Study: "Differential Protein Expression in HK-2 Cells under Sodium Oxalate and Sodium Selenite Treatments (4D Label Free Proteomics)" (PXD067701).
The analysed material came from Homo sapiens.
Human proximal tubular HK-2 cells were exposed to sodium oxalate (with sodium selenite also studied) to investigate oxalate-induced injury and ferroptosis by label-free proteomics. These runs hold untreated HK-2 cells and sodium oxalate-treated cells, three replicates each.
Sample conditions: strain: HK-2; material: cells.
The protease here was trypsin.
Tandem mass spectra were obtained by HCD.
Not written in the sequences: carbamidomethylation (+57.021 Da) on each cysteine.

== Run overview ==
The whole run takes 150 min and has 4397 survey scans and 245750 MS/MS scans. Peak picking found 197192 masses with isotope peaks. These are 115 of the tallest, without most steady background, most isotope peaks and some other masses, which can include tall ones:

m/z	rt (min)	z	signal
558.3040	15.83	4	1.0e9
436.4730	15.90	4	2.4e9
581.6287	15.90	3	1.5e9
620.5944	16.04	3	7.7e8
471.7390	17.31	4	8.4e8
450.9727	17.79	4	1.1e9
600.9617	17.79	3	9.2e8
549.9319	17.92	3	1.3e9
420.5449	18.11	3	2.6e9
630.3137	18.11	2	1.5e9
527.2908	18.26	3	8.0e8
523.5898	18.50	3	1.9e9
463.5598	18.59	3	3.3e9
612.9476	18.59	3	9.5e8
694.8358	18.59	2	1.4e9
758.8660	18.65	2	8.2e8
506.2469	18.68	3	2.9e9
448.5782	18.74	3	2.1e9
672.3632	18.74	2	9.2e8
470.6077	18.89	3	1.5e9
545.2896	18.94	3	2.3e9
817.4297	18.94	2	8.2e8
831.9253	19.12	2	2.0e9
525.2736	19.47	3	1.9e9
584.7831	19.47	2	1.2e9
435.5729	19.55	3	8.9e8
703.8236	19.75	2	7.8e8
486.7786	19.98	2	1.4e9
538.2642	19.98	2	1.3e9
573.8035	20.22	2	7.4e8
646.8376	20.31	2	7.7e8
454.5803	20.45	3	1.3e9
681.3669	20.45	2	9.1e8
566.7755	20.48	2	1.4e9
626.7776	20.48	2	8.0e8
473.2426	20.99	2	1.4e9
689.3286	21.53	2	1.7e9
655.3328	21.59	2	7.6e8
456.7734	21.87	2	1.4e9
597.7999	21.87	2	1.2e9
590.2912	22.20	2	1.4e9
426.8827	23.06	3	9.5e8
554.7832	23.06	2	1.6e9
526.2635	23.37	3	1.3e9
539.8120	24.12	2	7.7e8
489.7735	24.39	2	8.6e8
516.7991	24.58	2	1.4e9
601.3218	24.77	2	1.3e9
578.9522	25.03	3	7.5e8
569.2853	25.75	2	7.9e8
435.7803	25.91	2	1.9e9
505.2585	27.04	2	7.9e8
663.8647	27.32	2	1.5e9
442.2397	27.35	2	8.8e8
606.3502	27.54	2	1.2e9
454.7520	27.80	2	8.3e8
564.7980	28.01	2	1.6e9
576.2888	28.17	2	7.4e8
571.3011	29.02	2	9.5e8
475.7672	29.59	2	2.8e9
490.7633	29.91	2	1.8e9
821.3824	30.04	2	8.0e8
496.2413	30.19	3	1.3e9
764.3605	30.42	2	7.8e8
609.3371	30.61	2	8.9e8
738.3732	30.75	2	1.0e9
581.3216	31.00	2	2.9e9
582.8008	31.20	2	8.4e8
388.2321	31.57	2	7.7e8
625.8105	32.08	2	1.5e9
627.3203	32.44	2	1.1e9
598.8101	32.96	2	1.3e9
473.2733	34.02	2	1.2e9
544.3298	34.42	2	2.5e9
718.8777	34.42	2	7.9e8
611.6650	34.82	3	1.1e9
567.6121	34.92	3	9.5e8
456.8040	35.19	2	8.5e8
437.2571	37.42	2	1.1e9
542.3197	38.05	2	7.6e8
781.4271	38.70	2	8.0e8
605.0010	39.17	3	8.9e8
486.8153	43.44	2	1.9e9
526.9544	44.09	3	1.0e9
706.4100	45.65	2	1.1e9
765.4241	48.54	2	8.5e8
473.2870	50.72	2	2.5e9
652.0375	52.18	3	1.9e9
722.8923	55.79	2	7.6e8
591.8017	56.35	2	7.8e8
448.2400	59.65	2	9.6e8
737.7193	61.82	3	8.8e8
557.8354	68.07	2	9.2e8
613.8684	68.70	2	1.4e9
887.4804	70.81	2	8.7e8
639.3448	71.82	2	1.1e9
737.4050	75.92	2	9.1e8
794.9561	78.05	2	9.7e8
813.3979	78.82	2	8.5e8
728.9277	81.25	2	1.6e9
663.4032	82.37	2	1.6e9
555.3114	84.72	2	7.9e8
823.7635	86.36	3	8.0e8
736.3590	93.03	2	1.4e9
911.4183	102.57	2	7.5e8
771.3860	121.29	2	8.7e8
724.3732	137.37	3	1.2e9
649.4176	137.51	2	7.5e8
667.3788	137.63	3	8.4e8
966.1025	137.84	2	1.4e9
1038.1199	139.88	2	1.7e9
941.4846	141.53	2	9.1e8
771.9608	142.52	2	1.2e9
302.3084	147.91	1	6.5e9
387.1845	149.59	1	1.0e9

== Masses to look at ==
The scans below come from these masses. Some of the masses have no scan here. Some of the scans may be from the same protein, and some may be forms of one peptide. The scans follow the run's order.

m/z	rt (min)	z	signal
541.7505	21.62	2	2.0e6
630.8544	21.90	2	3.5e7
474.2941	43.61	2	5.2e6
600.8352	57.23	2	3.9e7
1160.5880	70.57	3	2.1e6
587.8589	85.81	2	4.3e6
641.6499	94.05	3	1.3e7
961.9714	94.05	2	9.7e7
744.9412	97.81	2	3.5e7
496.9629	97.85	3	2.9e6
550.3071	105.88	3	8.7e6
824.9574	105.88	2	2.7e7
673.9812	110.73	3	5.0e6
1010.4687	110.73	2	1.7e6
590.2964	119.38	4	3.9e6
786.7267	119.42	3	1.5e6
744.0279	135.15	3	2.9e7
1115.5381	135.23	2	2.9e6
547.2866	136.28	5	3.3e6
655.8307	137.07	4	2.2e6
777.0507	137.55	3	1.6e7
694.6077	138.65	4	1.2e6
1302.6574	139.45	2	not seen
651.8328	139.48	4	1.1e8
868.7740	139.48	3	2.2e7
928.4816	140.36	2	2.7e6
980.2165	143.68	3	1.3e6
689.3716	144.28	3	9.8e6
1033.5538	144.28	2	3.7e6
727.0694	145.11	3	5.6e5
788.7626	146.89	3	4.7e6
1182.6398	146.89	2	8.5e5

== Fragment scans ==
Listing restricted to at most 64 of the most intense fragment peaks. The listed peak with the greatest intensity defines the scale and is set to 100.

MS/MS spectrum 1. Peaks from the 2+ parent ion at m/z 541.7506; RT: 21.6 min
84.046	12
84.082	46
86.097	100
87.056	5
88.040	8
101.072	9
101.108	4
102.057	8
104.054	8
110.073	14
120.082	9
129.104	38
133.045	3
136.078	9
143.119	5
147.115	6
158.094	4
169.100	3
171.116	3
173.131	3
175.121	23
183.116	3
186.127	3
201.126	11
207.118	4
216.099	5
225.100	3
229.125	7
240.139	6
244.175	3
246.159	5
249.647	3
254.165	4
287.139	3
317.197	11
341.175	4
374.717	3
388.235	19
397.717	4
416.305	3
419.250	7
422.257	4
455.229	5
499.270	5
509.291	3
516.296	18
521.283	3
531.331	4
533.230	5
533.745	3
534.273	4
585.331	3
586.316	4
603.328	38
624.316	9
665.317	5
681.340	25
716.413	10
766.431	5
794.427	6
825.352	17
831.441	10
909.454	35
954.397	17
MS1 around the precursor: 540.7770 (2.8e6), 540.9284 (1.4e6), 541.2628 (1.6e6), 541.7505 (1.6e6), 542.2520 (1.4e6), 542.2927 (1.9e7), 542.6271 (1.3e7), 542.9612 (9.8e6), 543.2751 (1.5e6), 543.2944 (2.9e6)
First choice: KECMDMLR (prob. 0.95)
Protein: Glutaminase kidney isoform, mitochondrial (GLS, O94925)
Matched peaks: 84.046: imm(E-H2O) | 84.082: imm(K-NH3) | 86.097: imm(L/I) | 88.040: imm(D) | 101.108: a1 | 102.057: imm(E) | 104.054: imm(M) | 133.045: imm(C(cam)) | 158.094: y1-NH3 | 175.121: y1 | 240.139: b2-H2O | 419.250: y3 | 533.230: p-NH3^2 | 534.273: y4 | 665.317: y5 | 825.352: y6 | 954.397: y7

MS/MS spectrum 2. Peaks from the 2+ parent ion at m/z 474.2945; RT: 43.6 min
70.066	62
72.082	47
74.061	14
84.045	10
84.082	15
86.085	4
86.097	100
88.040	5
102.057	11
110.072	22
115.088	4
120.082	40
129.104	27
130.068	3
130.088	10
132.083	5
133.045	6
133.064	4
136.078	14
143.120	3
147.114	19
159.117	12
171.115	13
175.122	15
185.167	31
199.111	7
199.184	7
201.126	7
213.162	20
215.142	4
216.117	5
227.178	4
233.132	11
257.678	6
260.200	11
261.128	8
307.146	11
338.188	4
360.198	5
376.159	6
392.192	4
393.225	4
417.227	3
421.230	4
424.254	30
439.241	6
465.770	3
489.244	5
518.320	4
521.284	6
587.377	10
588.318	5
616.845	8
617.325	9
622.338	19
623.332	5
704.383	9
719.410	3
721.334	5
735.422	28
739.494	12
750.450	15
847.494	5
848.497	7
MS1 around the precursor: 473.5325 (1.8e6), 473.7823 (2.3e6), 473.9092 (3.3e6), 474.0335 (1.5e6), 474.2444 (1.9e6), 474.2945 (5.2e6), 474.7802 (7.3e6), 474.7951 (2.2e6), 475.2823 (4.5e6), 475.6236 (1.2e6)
First choice: VLLTQAFR (prob. 0.90)
Protein: Glutaminase kidney isoform, mitochondrial (GLS, O94925) (or a close relative)
Matched peaks: 72.082: imm(V) | 74.061: imm(T) | 84.045: imm(Q-NH3) | 86.097: imm(L/I) | 120.082: imm(F) | 175.122: y1 | 185.167: a2 | 213.162: b2 | 393.225: y3 | 465.770: p-NH3^2 | 521.284: y4 | 622.338: y5 | 735.422: y6 | 848.497: y7

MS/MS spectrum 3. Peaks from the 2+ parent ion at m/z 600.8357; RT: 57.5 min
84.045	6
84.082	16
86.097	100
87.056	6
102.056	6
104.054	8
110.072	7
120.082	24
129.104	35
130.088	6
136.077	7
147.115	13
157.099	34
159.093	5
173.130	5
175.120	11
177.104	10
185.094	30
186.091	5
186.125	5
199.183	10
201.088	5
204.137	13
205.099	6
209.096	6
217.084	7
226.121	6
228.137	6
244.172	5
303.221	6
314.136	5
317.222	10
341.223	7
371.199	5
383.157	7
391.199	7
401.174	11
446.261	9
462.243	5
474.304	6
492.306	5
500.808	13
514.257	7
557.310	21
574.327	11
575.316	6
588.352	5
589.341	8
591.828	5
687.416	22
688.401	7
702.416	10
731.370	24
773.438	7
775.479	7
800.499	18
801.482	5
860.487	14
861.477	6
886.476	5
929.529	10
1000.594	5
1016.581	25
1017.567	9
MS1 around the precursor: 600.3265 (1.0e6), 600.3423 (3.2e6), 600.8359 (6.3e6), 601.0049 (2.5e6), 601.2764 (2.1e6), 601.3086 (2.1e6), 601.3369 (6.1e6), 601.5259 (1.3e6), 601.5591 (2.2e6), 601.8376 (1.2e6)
First choice: SPSEILQELGK (prob. 0.99)
Protein: Glutaminase kidney isoform, mitochondrial (GLS, O94925)
Matched peaks: 84.045: imm(E-H2O) | 84.082: imm(K-NH3) | 86.097: imm(L/I) | 102.056: imm(E) | 129.104: y1-H2O | 130.088: y1-NH3 | 147.115: y1 | 157.099: a2 | 185.094: b2 | 186.125: y2-H2O | 204.137: y2 | 217.084: internal SE | 314.136: internal PSE | 317.222: y3 | 371.199: internal LQE | 383.157: b4-H2O | 401.174: b4 | 446.261: y4 | 514.257: b5 | 557.310: y10^2 | 574.327: y5 | 591.828: p-H2O^2 | 687.416: y6 | 800.499: y7 | 929.529: y8 | 1016.581: y9

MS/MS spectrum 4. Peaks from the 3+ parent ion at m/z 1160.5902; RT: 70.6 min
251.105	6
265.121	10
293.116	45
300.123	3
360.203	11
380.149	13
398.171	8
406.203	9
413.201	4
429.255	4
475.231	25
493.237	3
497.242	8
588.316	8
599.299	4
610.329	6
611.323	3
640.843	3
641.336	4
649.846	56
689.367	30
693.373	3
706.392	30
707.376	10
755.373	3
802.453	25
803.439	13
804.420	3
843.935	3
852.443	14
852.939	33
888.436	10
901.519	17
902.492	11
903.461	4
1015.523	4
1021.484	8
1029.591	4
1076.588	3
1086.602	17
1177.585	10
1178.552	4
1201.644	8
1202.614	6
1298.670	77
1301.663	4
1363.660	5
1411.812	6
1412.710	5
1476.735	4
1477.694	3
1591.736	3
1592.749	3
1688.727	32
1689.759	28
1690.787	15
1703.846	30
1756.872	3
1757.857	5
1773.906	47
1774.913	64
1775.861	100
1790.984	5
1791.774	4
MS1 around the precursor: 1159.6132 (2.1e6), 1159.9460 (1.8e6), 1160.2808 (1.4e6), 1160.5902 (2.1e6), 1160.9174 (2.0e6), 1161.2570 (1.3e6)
First choice: QSGGKVADYIPQ[Deamidated]LAKFSPDLWGVSVCTVDGQR (prob. 0.60) or QSGGKVADYIPQLAKFSPDLWGVSVCTVDGQR at M+1 (prob. 0.20) or none of these (prob. 0.20)
The extra dalton could be deamidation or an isotope peak.
Protein: Glutaminase kidney isoform, mitochondrial (GLS, O94925), if the peptide is right
Matched peaks, taking the likeliest candidate: 300.123: internal SPD | 360.203: y3 | 475.231: y4 | 610.329: b7-H2O | 611.323: b7-NH3 | 888.436: y16^2 | 1021.484: y9 | 1177.585: y11 | 1363.660: y12 | 1412.710: b14-NH3 | 1476.735: y13 | 1757.857: y16-H2O | 1773.906: b17-H2O | 1774.913: b17-NH3 | 1775.861: y16

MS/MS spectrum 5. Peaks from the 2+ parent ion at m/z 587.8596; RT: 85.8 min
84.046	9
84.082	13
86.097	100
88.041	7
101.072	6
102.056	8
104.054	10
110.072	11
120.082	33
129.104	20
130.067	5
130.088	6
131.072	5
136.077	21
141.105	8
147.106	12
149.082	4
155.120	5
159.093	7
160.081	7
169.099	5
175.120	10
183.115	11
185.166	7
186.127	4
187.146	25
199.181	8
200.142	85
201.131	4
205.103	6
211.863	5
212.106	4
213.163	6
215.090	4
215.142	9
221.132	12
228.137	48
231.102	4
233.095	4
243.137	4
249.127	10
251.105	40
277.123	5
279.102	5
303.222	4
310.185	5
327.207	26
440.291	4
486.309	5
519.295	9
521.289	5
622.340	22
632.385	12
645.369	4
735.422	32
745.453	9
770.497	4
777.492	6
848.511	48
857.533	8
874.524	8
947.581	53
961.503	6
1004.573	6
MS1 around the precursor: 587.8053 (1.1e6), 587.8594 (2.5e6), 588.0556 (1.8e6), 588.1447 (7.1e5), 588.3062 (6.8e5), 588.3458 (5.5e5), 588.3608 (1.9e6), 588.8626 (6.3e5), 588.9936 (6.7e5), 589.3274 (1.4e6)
Against scan 2, the neutral mass is about 227.13 Da heavier. Recurring here: scan 2's y1, y4, y5, y6 and y7. Shifted by that mass: that scan's b2 to 440.291 (b4 here).
First choice: NIVLLTQAFR (prob. 0.99)
Protein: Glutaminase kidney isoform, mitochondrial (GLS, O94925) (or a close relative)
Matched peaks: 84.046: imm(Q-NH3) | 86.097: imm(L/I) | 101.072: imm(Q) | 120.082: imm(F) | 175.120: y1 | 185.166: internal IV-CO | 187.146: internal LT-CO | 200.142: a2 | 213.163: internal IV | 215.142: internal LT | 228.137: b2 | 327.207: b3 | 440.291: b4 | 521.289: y4 | 622.340: y5 | 735.422: y6 | 848.511: y7 | 947.581: y8

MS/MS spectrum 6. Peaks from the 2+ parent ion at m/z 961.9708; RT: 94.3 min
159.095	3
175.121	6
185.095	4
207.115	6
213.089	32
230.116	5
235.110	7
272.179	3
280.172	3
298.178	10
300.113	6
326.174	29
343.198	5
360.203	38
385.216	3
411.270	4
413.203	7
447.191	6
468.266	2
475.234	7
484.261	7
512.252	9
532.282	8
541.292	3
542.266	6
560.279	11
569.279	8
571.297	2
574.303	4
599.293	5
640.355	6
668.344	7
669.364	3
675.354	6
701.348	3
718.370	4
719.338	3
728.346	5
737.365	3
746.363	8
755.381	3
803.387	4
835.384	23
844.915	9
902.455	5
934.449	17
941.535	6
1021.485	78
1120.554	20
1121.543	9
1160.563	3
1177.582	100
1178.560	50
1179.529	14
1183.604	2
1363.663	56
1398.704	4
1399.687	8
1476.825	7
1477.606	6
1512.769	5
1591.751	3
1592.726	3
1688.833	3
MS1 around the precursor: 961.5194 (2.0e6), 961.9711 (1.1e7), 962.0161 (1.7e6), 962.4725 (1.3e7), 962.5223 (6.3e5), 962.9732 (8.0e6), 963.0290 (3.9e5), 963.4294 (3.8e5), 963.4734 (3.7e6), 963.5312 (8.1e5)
First choice: FSPDLWGVSVCTVDGQR (prob. 0.99)
Protein: Glutaminase kidney isoform, mitochondrial (GLS, O94925)
Matched peaks: 159.095: imm(W) | 175.121: y1 | 185.095: internal SP | 207.115: a2 | 213.089: internal PD | 235.110: b2 | 326.174: internal PDL | 360.203: y3 | 447.191: b4 | 475.234: y4 | 532.282: a5 | 542.266: b5-H2O | 560.279: b5 | 569.279: internal PDLWG | 574.303: y5 | 668.344: internal PDLWGV | 675.354: y6 | 718.370: a6 | 728.346: b6-H2O | 746.363: b6 | 803.387: b7 | 835.384: y7 | 844.915: y15^2 | 902.455: b8 | 934.449: y8 | 1021.485: y9 | 1120.554: y10 | 1160.563: y11-NH3 | 1177.582: y11 | 1363.663: y12 | 1591.751: y14 | 1688.833: y15

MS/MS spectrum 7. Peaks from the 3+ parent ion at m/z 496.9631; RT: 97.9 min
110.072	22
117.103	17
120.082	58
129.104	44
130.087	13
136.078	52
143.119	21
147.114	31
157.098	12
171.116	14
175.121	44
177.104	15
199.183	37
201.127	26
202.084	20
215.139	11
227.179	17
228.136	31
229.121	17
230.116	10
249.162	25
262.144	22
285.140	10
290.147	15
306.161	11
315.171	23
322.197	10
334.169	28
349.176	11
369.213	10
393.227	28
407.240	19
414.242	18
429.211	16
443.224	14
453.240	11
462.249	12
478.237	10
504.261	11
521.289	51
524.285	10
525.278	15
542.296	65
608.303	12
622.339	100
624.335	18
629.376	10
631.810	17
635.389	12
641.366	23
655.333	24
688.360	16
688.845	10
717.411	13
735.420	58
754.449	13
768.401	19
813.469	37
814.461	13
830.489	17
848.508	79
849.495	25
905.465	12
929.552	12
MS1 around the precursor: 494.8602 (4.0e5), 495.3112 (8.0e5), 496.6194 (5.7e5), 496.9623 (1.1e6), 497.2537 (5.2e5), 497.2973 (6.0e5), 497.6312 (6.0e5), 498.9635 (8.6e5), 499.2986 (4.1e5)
Compared with scan 5, the neutral mass is about 314.16 Da heavier. Recurring here: scan 5's y1, y4, y5, y6 and y7. Moved by the same mass: that scan's b2 to 542.296 (b5 here), b3 to 641.366 (b6 here), b4 to 754.449 (b7 here).
First choice: VQSNIVLLTQAFR (prob. 0.99)
Protein: Glutaminase kidney isoform, mitochondrial (GLS, O94925)
Matched peaks: 120.082: imm(F) | 175.121: y1 | 199.183: internal LL-CO | 202.084: internal SN | 215.139: internal LT | 227.179: internal LL | 228.136: b2 | 230.116: internal TQ | 315.171: b3 | 393.227: y3 | 429.211: b4 | 504.261: y4-NH3 | 521.289: y4 | 524.285: b5-H2O | 525.278: b5-NH3 | 542.296: b5 | 622.339: y5 | 624.335: b6-NH3 | 641.366: b6 | 717.411: y6-H2O | 735.420: y6 | 754.449: b7 | 830.489: y7-H2O | 848.508: y7 | 929.552: y8-H2O

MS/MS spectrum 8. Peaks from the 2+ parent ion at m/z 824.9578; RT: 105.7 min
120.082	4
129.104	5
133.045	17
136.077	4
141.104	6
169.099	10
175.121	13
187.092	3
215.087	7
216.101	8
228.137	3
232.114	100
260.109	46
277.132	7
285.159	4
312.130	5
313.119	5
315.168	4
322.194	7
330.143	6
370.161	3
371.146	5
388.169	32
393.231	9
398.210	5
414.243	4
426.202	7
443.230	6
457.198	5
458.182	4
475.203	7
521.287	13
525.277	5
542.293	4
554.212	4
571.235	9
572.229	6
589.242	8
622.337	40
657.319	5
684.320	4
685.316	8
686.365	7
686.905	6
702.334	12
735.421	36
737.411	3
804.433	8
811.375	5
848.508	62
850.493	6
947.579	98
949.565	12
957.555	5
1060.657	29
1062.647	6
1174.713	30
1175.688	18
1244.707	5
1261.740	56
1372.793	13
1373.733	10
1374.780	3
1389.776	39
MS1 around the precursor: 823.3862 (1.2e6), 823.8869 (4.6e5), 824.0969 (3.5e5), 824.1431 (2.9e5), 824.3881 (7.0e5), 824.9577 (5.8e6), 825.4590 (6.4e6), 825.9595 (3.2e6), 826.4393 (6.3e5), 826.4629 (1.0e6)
Relative to scan 7, this peptide measures about 160.03 Da heavier. Recurring here: that scan's y1, y3, y4, y5, y6 and y7. Moved by the same mass: that scan's b2 to 388.169 (b3 here), b3 to 475.203 (b4 here), b4 to 589.242 (b5 here), b5 to 702.334 (b6 here).
First choice: CVQSNIVLLTQAFR (prob. 0.99)
Protein: Glutaminase kidney isoform, mitochondrial (GLS, O94925)
Matched peaks: 120.082: imm(F) | 133.045: a1 | 175.121: y1 | 216.101: internal QS | 228.137: internal VQ | 232.114: a2 | 260.109: b2 | 315.168: internal VQS | 322.194: y2 | 330.143: internal QSN | 370.161: b3-H2O | 371.146: b3-NH3 | 388.169: b3 | 393.231: y3 | 443.230: internal QSNI | 457.198: b4-H2O | 458.182: b4-NH3 | 475.203: b4 | 521.287: y4 | 571.235: b5-H2O | 572.229: b5-NH3 | 589.242: b5 | 622.337: y5 | 684.320: b6-H2O | 685.316: b6-NH3 | 702.334: b6 | 735.421: y6 | 848.508: y7 | 947.579: y8 | 1060.657: y9 | 1174.713: y10 | 1244.707: y11-NH3 | 1261.740: y11 | 1372.793: y12-NH3 | 1389.776: y12

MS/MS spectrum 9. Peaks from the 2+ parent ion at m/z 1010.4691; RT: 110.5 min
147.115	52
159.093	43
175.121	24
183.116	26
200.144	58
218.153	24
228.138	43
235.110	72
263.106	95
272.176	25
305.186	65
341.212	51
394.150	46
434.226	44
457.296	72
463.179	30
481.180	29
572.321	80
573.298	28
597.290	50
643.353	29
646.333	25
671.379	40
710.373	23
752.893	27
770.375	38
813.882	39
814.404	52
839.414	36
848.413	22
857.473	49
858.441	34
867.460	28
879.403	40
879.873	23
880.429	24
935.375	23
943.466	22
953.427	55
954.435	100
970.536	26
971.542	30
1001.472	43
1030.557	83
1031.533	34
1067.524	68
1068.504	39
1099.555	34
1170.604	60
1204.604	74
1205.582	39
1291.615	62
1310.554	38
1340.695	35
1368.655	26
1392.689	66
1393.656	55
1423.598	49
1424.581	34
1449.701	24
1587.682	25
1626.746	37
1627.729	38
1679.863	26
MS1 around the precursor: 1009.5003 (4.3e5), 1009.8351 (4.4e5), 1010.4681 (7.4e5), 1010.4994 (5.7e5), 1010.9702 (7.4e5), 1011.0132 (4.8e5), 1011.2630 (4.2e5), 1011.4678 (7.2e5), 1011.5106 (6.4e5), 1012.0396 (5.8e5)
First choice: DFMSFTSHIDELYESAK (prob. 0.99)
Protein: Glutaminase kidney isoform, mitochondrial (GLS, O94925)
Matched peaks: 147.115: y1 | 218.153: y2 | 235.110: a2 | 263.106: b2 | 305.186: y3 | 394.150: b3 | 434.226: y4 | 481.180: b4 | 597.290: y5 | 710.373: y6 | 770.375: y13^2 | 813.882: y14^2 | 839.414: y7 | 879.403: y15^2 | 935.375: b8-H2O | 954.435: y8 | 1067.524: y9 | 1204.604: y10 | 1291.615: y11 | 1310.554: b11 | 1392.689: y12 | 1423.598: b12 | 1626.746: y14

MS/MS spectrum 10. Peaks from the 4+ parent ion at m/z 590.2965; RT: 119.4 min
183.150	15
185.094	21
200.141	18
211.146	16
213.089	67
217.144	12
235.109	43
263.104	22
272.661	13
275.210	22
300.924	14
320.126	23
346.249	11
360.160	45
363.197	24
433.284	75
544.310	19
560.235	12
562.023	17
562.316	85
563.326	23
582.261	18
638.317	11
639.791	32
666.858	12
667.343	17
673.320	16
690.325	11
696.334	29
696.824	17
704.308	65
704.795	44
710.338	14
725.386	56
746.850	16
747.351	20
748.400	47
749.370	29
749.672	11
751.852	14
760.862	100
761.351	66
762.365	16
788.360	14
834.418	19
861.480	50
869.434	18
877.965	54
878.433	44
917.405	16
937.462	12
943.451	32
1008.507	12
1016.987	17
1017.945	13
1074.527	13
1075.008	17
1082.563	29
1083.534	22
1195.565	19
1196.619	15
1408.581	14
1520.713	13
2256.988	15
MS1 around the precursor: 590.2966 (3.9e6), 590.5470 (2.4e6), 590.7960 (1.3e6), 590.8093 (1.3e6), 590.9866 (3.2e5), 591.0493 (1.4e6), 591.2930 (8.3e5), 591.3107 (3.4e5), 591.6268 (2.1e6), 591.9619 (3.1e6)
First choice: IPDFMSFTSHIDELYESAKK (prob. 0.99)
Protein: Glutaminase kidney isoform, mitochondrial (GLS, O94925)
Matched peaks: 183.150: a2 | 211.146: b2 | 217.144: y4^2 | 272.661: y5-H2O^2 | 275.210: y2 | 346.249: y3 | 360.160: internal PDF | 363.197: y6^2 | 433.284: y4 | 544.310: y5-H2O | 562.023: y19^4 | 562.316: y5 | 582.261: b10^2 | 725.386: y6 | 834.418: y14^2 | 869.434: y15-NH3^2 | 943.451: y16^2 | 1016.987: y17^2

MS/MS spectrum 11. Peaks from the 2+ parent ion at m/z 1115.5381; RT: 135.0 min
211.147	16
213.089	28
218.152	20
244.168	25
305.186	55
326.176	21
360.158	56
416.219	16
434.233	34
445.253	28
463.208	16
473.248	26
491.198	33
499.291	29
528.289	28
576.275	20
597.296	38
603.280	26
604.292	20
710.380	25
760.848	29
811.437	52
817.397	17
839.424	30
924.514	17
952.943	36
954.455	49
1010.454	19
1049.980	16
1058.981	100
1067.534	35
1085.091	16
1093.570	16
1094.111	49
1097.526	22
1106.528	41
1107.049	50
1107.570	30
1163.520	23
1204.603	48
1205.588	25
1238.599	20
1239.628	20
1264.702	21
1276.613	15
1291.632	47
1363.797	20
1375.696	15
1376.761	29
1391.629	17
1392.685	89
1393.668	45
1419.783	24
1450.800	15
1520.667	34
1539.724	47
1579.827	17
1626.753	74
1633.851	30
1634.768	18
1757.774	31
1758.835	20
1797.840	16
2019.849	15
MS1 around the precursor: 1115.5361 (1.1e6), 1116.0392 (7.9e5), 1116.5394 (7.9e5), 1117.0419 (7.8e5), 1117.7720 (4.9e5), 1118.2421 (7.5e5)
Relative to scan 10, the neutral mass is about 128.10 Da lighter. The peaks in common include that scan's b2. Moved by the same mass, divided by the ion's charge: scan 10's y3 to 218.152 (y2 here), y4 to 305.186 (y3 here), y6 to 597.296 (y5 here), y17^2 to 952.943 (y16^2 here).
First choice: IPDFMSFTSHIDELYESAK (prob. 0.99)
Protein: Glutaminase kidney isoform, mitochondrial (GLS, O94925)
Matched peaks: 211.147: b2 | 213.089: internal PD | 218.152: y2 | 305.186: y3 | 326.176: b3 | 360.158: internal PDF | 416.219: y4-H2O | 434.233: y4 | 473.248: b4 | 491.198: internal PDFM | 597.296: y5 | 604.292: b5 | 710.380: y6 | 760.848: b13^2 | 817.397: b14^2 | 839.424: y7 | 952.943: y16^2 | 954.455: y8 | 1010.454: y17^2 | 1049.980: y18-H2O^2 | 1058.981: y18^2 | 1067.534: y9 | 1106.528: p-H2O^2 | 1163.520: b10 | 1204.603: y10 | 1276.613: b11 | 1291.632: y11 | 1391.629: b12 | 1392.685: y12 | 1520.667: b13 | 1539.724: y13 | 1626.753: y14

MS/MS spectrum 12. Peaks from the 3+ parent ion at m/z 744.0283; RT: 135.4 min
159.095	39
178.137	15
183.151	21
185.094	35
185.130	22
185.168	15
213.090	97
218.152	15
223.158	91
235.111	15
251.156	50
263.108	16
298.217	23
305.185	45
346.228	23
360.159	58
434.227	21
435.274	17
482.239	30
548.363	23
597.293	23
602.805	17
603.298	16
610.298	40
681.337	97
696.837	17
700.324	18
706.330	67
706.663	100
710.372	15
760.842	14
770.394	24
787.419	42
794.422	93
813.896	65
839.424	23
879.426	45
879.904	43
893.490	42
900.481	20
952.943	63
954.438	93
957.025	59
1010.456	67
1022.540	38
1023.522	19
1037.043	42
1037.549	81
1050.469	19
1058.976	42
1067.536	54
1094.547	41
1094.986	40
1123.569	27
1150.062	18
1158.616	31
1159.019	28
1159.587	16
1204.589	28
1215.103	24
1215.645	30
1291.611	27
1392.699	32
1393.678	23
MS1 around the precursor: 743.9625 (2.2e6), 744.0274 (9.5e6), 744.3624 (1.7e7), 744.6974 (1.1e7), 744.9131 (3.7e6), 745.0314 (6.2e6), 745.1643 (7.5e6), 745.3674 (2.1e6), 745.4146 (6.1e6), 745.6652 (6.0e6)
Same neutral mass as scan 11, in a different charge state and at about the same time. Shared peaks include scan 11's y7, y8, y9, y10, y11, y16^2, y17^2 and y18^2.
First choice: IPDFMSFTSHIDELYESAK (prob. 0.99)
Protein: Glutaminase kidney isoform, mitochondrial (GLS, O94925)
Matched peaks: 183.151: a2 | 218.152: y2 | 305.185: y3 | 360.159: internal PDF | 434.227: y4 | 597.293: y5 | 602.805: y10^2 | 696.837: y12^2 | 706.330: y18^3 | 706.663: y18^3 M+1 | 710.372: y6 | 760.842: b13^2 | 813.896: y14^2 | 839.424: y7 | 952.943: y16^2 | 954.438: y8 | 1010.456: y17^2 | 1050.469: y18-NH3^2 | 1058.976: y18^2 | 1067.536: y9 | 1204.589: y10 | 1291.611: y11

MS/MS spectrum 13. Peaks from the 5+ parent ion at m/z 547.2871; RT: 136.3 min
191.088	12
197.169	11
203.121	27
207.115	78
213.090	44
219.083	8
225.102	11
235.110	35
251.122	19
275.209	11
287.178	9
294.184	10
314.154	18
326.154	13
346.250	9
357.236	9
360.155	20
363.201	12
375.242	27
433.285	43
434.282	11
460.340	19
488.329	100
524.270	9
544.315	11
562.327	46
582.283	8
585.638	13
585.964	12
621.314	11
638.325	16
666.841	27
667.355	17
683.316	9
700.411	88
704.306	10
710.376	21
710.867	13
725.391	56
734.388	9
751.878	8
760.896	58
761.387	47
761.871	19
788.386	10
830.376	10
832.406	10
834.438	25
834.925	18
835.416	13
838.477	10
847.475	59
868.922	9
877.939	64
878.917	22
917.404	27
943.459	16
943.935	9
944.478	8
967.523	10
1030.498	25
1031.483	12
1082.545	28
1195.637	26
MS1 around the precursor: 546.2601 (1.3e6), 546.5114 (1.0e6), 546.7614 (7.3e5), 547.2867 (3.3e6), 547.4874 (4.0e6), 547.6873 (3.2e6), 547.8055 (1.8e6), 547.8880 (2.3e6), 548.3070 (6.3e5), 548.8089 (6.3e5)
Against scan 10, the neutral mass is about 374.24 Da heavier. Shared peaks include that scan's y2, y3, y4, y5, y6, y6^2 and y16^2.
First choice: KFVIPDFMSFTSHIDELYESAKK (prob. 0.99)
Protein: Glutaminase kidney isoform, mitochondrial (GLS, O94925)
Matched peaks: 191.088: internal MS-CO | 207.115: internal SF-CO | 213.090: internal PD | 219.083: internal MS | 225.102: internal SH | 235.110: internal SF | 275.209: y2 | 346.250: y3 | 357.236: b3-H2O | 363.201: y6^2 | 375.242: b3 | 433.285: y4 | 488.329: b4 | 524.270: b9-H2O^2 | 544.315: y5-H2O | 562.327: y5 | 585.638: y15^3 | 666.841: y11^2 | 700.411: b6 | 710.376: y12^2 | 725.391: y6 | 751.878: y13-H2O^2 | 760.896: y13^2 | 834.438: y14^2 | 838.477: y7 | 847.475: b7 | 868.922: y15-H2O^2 | 877.939: y15^2 | 943.459: y16^2 | 967.523: y8 | 1082.545: y9 | 1195.637: y10

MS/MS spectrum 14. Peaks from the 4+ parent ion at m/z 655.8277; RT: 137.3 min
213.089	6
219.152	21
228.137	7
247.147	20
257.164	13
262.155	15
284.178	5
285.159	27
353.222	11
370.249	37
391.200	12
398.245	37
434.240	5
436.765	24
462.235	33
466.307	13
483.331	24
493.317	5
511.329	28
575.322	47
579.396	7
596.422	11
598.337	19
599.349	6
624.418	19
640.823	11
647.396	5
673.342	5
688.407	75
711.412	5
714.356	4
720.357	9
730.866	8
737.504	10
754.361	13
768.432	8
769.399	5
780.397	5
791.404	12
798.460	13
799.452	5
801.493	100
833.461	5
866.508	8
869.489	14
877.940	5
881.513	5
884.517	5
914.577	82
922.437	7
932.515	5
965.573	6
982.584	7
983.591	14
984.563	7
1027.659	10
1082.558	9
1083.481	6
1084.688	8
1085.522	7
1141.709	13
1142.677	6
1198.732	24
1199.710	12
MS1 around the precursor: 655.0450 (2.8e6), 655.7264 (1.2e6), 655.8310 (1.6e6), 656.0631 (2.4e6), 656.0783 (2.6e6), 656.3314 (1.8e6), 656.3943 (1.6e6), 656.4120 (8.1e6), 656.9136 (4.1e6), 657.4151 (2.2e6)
First choice: FVIPDFM[Oxidation]SFTSHIDELYESAKK (prob. 0.60) or none of these (prob. 0.40)
Protein: Glutaminase kidney isoform, mitochondrial (GLS, O94925), if the peptide is right
Matched peaks: 219.152: a2 | 247.147: b2 | 754.361: y19^3 | 877.940: y15^2 | 1082.558: y9

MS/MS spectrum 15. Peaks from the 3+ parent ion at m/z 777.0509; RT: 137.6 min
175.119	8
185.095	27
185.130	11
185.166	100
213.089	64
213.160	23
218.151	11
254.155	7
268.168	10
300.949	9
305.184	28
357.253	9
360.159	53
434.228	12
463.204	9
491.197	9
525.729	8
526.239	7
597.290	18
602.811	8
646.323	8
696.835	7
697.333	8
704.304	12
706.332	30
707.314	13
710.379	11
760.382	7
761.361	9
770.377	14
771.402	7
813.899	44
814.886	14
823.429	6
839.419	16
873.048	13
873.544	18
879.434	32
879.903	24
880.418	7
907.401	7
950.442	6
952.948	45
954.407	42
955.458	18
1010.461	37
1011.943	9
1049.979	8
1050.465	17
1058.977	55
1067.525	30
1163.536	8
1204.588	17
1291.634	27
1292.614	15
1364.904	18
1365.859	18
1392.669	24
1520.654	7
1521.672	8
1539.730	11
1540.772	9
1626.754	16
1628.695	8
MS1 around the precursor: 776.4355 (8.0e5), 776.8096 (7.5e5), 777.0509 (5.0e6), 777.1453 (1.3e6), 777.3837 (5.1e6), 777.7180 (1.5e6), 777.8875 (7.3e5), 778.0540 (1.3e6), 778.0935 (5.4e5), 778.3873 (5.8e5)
Against scan 12, the neutral mass is about 99.07 Da heavier. The peaks in common include that scan's y10, y10^2, y11, y12^2, y14^2, y16^2, y17^2 and y18^2.
First choice: VIPDFMSFTSHIDELYESAK (prob. 0.99)
Protein: Glutaminase kidney isoform, mitochondrial (GLS, O94925)
Matched peaks: 185.095: internal PD-CO | 185.166: a2 | 213.089: internal PD | 213.160: b2 | 218.151: y2 | 305.184: y3 | 360.159: internal PDF | 434.228: y4 | 491.197: internal PDFM | 597.290: y5 | 602.811: y10^2 | 646.323: y11^2 | 696.835: y12^2 | 697.333: y12^2 M+1 | 710.379: y6 | 761.361: y13-H2O^2 | 770.377: y13^2 | 813.899: y14^2 | 839.419: y7 | 952.948: y16^2 | 1010.461: y17^2 | 1049.979: y18-H2O^2 | 1050.465: y18-NH3^2 | 1058.977: y18^2 | 1067.525: y9 | 1204.588: y10 | 1291.634: y11 | 1392.669: y12 | 1539.730: y13 | 1626.754: y14

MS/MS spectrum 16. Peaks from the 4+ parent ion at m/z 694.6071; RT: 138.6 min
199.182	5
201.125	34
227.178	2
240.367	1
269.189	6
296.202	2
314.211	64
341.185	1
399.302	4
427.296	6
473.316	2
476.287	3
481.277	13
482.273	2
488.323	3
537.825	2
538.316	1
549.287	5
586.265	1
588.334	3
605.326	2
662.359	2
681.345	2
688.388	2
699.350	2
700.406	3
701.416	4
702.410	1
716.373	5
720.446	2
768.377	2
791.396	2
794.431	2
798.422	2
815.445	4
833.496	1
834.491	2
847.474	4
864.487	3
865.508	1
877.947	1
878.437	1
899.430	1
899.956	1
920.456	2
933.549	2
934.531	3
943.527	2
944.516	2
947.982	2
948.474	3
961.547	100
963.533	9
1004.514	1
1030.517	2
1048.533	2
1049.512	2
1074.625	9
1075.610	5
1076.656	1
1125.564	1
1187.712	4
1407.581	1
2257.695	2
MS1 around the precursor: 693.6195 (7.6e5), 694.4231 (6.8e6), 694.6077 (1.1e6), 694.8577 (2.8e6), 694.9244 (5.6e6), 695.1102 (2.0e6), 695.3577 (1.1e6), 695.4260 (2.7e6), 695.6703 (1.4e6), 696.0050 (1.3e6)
First choice: KFVIPDFMSFTSHIDELYESAKK[Carbamyl] (prob. 0.25) or KFVIPDFMSFTSHIDELYESAK[Carbamyl]K (prob. 0.15) or none of these (prob. 0.60)
Too few site-determining ions to place the modification firmly.
Protein: Glutaminase kidney isoform, mitochondrial (GLS, O94925), if the peptide is right
Matched peaks, taking the likeliest candidate: 476.287: y4 | 488.323: b4 | 605.326: y5 | 700.406: b6 | 768.377: y6 | 847.474: b7 | 899.430: y15^2 | 1004.514: b17^2 | 1048.533: b9-NH3 | 1125.564: y9

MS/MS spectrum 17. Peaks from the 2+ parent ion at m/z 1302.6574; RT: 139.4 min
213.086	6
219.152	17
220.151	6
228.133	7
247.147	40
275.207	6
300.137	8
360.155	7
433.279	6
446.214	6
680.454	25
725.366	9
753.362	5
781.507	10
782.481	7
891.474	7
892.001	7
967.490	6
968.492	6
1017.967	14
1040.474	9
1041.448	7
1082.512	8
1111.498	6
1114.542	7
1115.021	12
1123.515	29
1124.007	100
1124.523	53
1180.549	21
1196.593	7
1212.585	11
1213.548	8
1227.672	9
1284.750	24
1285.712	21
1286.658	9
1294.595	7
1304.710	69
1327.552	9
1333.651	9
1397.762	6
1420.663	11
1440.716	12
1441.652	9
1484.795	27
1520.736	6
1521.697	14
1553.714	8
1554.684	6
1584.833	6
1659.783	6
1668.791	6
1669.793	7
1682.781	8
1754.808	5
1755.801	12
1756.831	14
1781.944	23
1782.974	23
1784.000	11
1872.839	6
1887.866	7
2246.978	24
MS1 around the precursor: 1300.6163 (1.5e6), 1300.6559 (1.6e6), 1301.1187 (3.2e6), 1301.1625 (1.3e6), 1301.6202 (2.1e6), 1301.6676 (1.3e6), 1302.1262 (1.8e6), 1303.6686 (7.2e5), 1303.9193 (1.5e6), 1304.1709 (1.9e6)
Against scan 13, this peptide measures about 128.10 Da lighter. The peaks in common include scan 13's y2 and y4. Moved by the same mass: that scan's b3 to 247.147 (b2 here).
First choice: FVIPDFMSFTSHIDELYESAKK (prob. 0.60) or none of these (prob. 0.40)
Protein: Glutaminase kidney isoform, mitochondrial (GLS, O94925), if the peptide is right
Matched peaks: 219.152: a2 | 247.147: b2 | 275.207: y2 | 433.279: y4 | 1520.736: y13

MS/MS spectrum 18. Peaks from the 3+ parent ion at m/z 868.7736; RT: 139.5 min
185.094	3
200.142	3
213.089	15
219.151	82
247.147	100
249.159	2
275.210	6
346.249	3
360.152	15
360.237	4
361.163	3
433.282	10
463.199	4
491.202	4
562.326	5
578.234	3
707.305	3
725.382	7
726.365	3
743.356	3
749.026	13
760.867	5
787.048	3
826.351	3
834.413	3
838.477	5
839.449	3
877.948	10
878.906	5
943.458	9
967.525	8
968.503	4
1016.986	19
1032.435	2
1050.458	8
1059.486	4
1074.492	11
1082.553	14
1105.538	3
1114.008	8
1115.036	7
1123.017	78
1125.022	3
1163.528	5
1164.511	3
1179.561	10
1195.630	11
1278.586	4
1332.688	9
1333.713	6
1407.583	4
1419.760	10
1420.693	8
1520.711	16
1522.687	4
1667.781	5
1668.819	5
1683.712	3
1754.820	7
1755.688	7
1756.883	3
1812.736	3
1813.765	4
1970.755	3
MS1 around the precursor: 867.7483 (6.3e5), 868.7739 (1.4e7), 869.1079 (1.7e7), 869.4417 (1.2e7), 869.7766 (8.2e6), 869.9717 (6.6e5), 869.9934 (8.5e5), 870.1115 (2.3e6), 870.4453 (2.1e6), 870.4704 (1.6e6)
Compared with scan 13, this peptide measures about 128.10 Da lighter. Recurring here: scan 13's y5, y6, y7, y8, y9, y10, y15^2 and y16^2. Moved by the same mass: that scan's b3 to 247.147 (b2 here), b4 to 360.237 (b3 here).
First choice: FVIPDFMSFTSHIDELYESAKK (prob. 0.99)
Protein: Glutaminase kidney isoform, mitochondrial (GLS, O94925)
Matched peaks: 185.094: internal PD-CO | 200.142: internal AK | 213.089: internal PD | 219.151: a2 | 247.147: b2 | 275.210: y2 | 346.249: y3 | 360.237: b3 | 433.282: y4 | 491.202: internal PDFM | 562.326: y5 | 578.234: internal PDFMS | 725.382: y6 | 749.026: y19^3 | 834.413: y14^2 | 838.477: y7 | 877.948: y15^2 | 943.458: y16^2 | 967.525: y8 | 1016.986: y17^2 | 1074.492: y18^2 | 1082.553: y9 | 1114.008: y19-H2O^2 | 1123.017: y19^2 | 1179.561: y20^2 | 1195.630: y10 | 1332.688: y11

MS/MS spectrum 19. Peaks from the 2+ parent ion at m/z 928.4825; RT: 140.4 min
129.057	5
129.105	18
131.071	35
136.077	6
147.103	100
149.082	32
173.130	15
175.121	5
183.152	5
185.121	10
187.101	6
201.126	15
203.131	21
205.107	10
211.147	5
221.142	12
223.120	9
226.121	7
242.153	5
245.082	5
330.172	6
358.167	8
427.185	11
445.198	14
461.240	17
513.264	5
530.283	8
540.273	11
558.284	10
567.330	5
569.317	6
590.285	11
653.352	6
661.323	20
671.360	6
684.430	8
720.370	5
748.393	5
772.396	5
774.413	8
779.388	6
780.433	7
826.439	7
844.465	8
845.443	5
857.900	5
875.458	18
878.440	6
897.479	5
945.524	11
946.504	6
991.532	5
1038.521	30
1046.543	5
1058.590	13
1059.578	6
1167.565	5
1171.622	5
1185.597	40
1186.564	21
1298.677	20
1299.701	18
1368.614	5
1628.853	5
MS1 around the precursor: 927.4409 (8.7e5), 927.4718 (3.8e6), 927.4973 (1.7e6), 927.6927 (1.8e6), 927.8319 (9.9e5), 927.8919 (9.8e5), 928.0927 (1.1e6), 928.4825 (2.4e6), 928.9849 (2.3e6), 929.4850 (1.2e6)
First choice: SLEDLLFYTIAEGQEK (prob. 0.99)
Protein: Glutaminase kidney isoform, mitochondrial (GLS, O94925)
Matched peaks: 129.105: y1-H2O | 136.077: imm(Y) | 173.130: a2 | 201.126: b2 | 330.172: b3 | 358.167: internal LED | 427.185: b4-H2O | 445.198: b4 | 461.240: y4 | 540.273: b5-H2O | 558.284: b5 | 590.285: y5 | 653.352: b6-H2O | 661.323: y6 | 774.413: y7 | 875.458: y8 | 1038.521: y9 | 1185.597: y10 | 1298.677: y11

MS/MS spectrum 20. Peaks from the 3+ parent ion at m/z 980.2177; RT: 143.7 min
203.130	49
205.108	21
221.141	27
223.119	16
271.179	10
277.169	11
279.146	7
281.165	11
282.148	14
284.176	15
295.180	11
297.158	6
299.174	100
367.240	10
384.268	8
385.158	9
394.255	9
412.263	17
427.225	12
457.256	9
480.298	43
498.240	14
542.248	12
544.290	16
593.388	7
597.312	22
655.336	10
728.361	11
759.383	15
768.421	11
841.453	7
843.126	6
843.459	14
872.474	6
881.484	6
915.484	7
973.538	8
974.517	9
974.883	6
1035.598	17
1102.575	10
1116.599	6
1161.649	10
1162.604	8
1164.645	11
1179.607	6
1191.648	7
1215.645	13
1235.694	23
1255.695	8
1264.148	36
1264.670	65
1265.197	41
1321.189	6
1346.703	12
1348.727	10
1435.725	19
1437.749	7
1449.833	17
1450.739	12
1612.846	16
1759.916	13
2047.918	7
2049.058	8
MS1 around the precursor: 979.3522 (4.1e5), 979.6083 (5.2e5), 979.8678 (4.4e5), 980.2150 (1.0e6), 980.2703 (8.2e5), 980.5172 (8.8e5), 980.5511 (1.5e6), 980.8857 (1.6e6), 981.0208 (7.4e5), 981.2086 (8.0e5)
First choice: QGLLPSLEDLLFYTIAEGQEKIPVHK (prob. 0.90)
Protein: Glutaminase kidney isoform, mitochondrial (GLS, O94925)
Matched peaks: 271.179: a3 | 281.165: b3-H2O | 282.148: b3-NH3 | 284.176: y2 | 299.174: b3 | 384.268: a4 | 394.255: b4-H2O | 412.263: b4 | 427.225: internal PSLE | 480.298: y4 | 542.248: internal PSLED | 593.388: y5 | 655.336: internal PSLEDL | 974.517: p-NH3^3 | 1035.598: y9 | 1161.649: b11-H2O | 1164.645: y10 | 1215.645: y21^2 | 1235.694: y11 | 1255.695: y22-NH3^2 | 1449.833: y13 | 1612.846: y14 | 1759.916: y15

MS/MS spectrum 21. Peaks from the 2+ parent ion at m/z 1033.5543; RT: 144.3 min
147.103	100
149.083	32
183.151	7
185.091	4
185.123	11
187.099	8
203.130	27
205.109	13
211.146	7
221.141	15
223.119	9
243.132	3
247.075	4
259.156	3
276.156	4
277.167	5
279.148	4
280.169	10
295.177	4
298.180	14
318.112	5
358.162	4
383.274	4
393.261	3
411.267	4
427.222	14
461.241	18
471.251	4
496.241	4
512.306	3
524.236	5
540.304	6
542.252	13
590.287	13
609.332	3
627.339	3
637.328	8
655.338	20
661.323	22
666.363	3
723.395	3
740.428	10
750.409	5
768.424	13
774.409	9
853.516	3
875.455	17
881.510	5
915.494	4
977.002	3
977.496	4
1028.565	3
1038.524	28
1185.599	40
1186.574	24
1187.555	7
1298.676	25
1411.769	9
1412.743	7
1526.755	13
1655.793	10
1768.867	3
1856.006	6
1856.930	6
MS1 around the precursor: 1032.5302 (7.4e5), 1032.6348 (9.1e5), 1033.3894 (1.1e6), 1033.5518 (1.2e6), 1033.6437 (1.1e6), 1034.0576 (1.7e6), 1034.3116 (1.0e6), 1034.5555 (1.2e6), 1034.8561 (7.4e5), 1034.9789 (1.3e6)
Relative to scan 19, the neutral mass is about 210.14 Da heavier. Recurring here: scan 19's y4, y5, y6, y7, y8, y9, y10 and y11. Moved by the same mass: that scan's b2 to 411.267 (b4 here), b3 to 540.304 (b5 here), b4 to 655.338 (b6 here), b5 to 768.424 (b7 here).
First choice: LPSLEDLLFYTIAEGQEK (prob. 0.99)
Protein: Glutaminase kidney isoform, mitochondrial (GLS, O94925)
Matched peaks: 183.151: a2 | 211.146: b2 | 276.156: y2 | 280.169: b3-H2O | 298.180: b3 | 393.261: b4-H2O | 411.267: b4 | 427.222: internal PSLE | 461.241: y4 | 471.251: internal LEDL | 540.304: b5 | 542.252: internal PSLED | 590.287: y5 | 627.339: a6 | 637.328: b6-H2O | 655.338: b6 | 661.323: y6 | 740.428: a7 | 750.409: b7-H2O | 768.424: b7 | 774.409: y7 | 853.516: a8 | 875.455: y8 | 881.510: b8 | 977.002: y17^2 | 977.496: y17^2 M+1 | 1028.565: b9 | 1038.524: y9 | 1185.599: y10 | 1298.676: y11 | 1411.769: y12

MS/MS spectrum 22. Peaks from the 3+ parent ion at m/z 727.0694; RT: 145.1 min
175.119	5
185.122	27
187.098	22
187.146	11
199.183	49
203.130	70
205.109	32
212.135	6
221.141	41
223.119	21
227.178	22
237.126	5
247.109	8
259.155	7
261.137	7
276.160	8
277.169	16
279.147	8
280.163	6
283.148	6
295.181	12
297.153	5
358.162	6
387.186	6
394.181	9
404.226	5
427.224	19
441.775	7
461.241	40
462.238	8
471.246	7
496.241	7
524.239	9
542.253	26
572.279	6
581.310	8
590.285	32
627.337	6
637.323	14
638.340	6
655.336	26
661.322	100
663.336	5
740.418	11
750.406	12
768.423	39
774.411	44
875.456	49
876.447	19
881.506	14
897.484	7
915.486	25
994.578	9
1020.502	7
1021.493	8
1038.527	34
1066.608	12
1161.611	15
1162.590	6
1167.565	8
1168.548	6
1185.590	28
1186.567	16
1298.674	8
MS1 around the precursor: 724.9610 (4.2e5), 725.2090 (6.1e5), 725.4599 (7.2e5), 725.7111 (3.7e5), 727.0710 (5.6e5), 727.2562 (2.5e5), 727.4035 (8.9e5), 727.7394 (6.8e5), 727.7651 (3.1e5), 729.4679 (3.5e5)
Against scan 21, the neutral mass is about 113.09 Da heavier. The peaks in common include scan 21's y4, y5, y6, y7, y8, y9, y10 and y11. Shifted by that mass: scan 21's b6 to 768.423 (b7 here), b7 to 881.506 (b8 here).
First choice: LLPSLEDLLFYTIAEGQEK (prob. 0.99)
Protein: Glutaminase kidney isoform, mitochondrial (GLS, O94925)
Matched peaks: 199.183: a2 | 227.178: b2 | 276.160: y2 | 358.162: internal LED | 387.186: y3-NH3 | 427.224: internal PSLE | 461.241: y4 | 542.253: internal PSLED | 572.279: y5-H2O | 590.285: y5 | 655.336: internal PSLEDL | 661.322: y6 | 750.406: b7-H2O | 768.423: b7 | 774.411: y7 | 875.456: y8 | 876.447: y15-NH3^2 | 881.506: b8 | 1020.502: y9-H2O | 1021.493: y9-NH3 | 1038.527: y9 | 1167.565: y10-H2O | 1185.590: y10 | 1298.674: y11

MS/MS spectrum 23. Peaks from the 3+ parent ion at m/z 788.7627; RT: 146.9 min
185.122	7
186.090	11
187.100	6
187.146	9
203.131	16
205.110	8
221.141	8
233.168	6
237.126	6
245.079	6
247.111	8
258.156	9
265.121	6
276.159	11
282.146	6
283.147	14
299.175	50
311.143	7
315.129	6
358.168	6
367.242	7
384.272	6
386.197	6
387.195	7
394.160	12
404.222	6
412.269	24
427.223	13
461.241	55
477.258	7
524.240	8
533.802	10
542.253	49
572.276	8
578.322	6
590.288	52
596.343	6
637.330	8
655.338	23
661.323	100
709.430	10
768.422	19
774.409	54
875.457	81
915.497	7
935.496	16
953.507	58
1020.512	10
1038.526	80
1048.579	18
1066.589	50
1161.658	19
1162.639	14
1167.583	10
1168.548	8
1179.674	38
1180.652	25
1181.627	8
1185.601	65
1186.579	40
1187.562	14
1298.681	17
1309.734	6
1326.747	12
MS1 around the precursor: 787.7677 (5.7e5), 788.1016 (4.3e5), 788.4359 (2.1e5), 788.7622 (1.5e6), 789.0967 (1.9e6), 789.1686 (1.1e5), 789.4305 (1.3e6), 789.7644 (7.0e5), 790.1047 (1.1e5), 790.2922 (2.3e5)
Compared with scan 22, the neutral mass is about 185.08 Da heavier. Recurring here: scan 22's y4, y5, y6, y7, y8, y9, y10 and y11. Moved by the same mass: scan 22's b7 to 953.507 (b9 here), b8 to 1066.589 (b10 here).
First choice: QGLLPSLEDLLFYTIAEGQEK (prob. 0.99)
Protein: Glutaminase kidney isoform, mitochondrial (GLS, O94925)
Matched peaks: 186.090: b2 | 237.126: internal YT-CO | 245.079: internal ED | 247.111: internal YT-H2O | 265.121: internal YT | 276.159: y2 | 282.146: b3-NH3 | 283.147: internal FY-CO | 299.175: b3 | 311.143: internal FY | 358.168: internal LED | 387.195: y3-NH3 | 404.222: y3 | 427.223: internal PSLE | 461.241: y4 | 542.253: internal PSLED | 572.276: y5-H2O | 590.288: y5 | 596.343: b6 | 655.338: internal PSLEDL | 661.323: y6 | 709.430: b7 | 774.409: y7 | 875.457: y8 | 935.496: b9-H2O | 953.507: b9 | 1020.512: y9-H2O | 1038.526: y9 | 1048.579: b10-H2O | 1066.589: b10 | 1161.658: b11-H2O | 1162.639: b11-NH3 | 1167.583: y10-H2O | 1179.674: b11 | 1185.601: y10 | 1298.681: y11 | 1309.734: b12-NH3 | 1326.747: b12

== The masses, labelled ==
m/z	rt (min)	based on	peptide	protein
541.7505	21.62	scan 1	KECMDMLR	GLS
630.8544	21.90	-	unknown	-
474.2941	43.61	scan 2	VLLTQAFR	GLS (or a close relative)
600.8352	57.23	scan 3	SPSEILQELGK	GLS
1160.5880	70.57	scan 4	QSGGKVADYIPQ[Deamidated]LAKFSPDLWGVSVCTVDGQR (uncertain)	GLS, if the peptide is right
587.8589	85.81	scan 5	NIVLLTQAFR	GLS (or a close relative)
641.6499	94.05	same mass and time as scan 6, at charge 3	FSPDLWGVSVCTVDGQR	GLS
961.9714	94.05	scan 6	FSPDLWGVSVCTVDGQR	GLS
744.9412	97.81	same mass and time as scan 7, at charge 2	VQSNIVLLTQAFR	GLS
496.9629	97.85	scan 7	VQSNIVLLTQAFR	GLS
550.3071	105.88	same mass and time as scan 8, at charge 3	CVQSNIVLLTQAFR	GLS
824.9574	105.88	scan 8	CVQSNIVLLTQAFR	GLS
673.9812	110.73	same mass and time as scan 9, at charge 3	DFMSFTSHIDELYESAK	GLS
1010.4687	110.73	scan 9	DFMSFTSHIDELYESAK	GLS
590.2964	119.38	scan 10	IPDFMSFTSHIDELYESAKK	GLS
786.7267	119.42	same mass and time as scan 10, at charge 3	IPDFMSFTSHIDELYESAKK	GLS
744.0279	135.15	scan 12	IPDFMSFTSHIDELYESAK	GLS
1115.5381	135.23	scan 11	IPDFMSFTSHIDELYESAK	GLS
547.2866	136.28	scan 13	KFVIPDFMSFTSHIDELYESAKK	GLS
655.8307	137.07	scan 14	FVIPDFM[Oxidation]SFTSHIDELYESAKK (uncertain)	GLS, if the peptide is right
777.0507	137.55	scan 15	VIPDFMSFTSHIDELYESAK	GLS
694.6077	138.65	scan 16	KFVIPDFMSFTSHIDELYESAKK[Carbamyl] (only a guess)	GLS, if the peptide is right
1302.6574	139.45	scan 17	FVIPDFMSFTSHIDELYESAKK (uncertain)	GLS, if the peptide is right
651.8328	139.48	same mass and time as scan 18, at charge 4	FVIPDFMSFTSHIDELYESAKK	GLS
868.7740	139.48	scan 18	FVIPDFMSFTSHIDELYESAKK	GLS
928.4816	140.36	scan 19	SLEDLLFYTIAEGQEK	GLS
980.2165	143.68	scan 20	QGLLPSLEDLLFYTIAEGQEKIPVHK	GLS
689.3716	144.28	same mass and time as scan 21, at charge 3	LPSLEDLLFYTIAEGQEK	GLS
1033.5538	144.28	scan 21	LPSLEDLLFYTIAEGQEK	GLS
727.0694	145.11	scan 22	LLPSLEDLLFYTIAEGQEK	GLS
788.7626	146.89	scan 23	QGLLPSLEDLLFYTIAEGQEK	GLS
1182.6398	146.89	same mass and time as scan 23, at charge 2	QGLLPSLEDLLFYTIAEGQEK	GLS

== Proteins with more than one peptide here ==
- Scans 1, 2, 3, 5, 6, 7, 8, 9, 10, 11, 12, 13, 15, 18, 19, 20, 21, 22 and 23: 18 peptides of Glutaminase kidney isoform, mitochondrial (GLS, O94925). These scans cover residues 75-85, 133-158, 176-183, 203-216, 218-240 and 256-272 of its 669 residues. 2 of the peptides could also come from a close relative. Scans 4, 14, 16 and 17 may belong here too.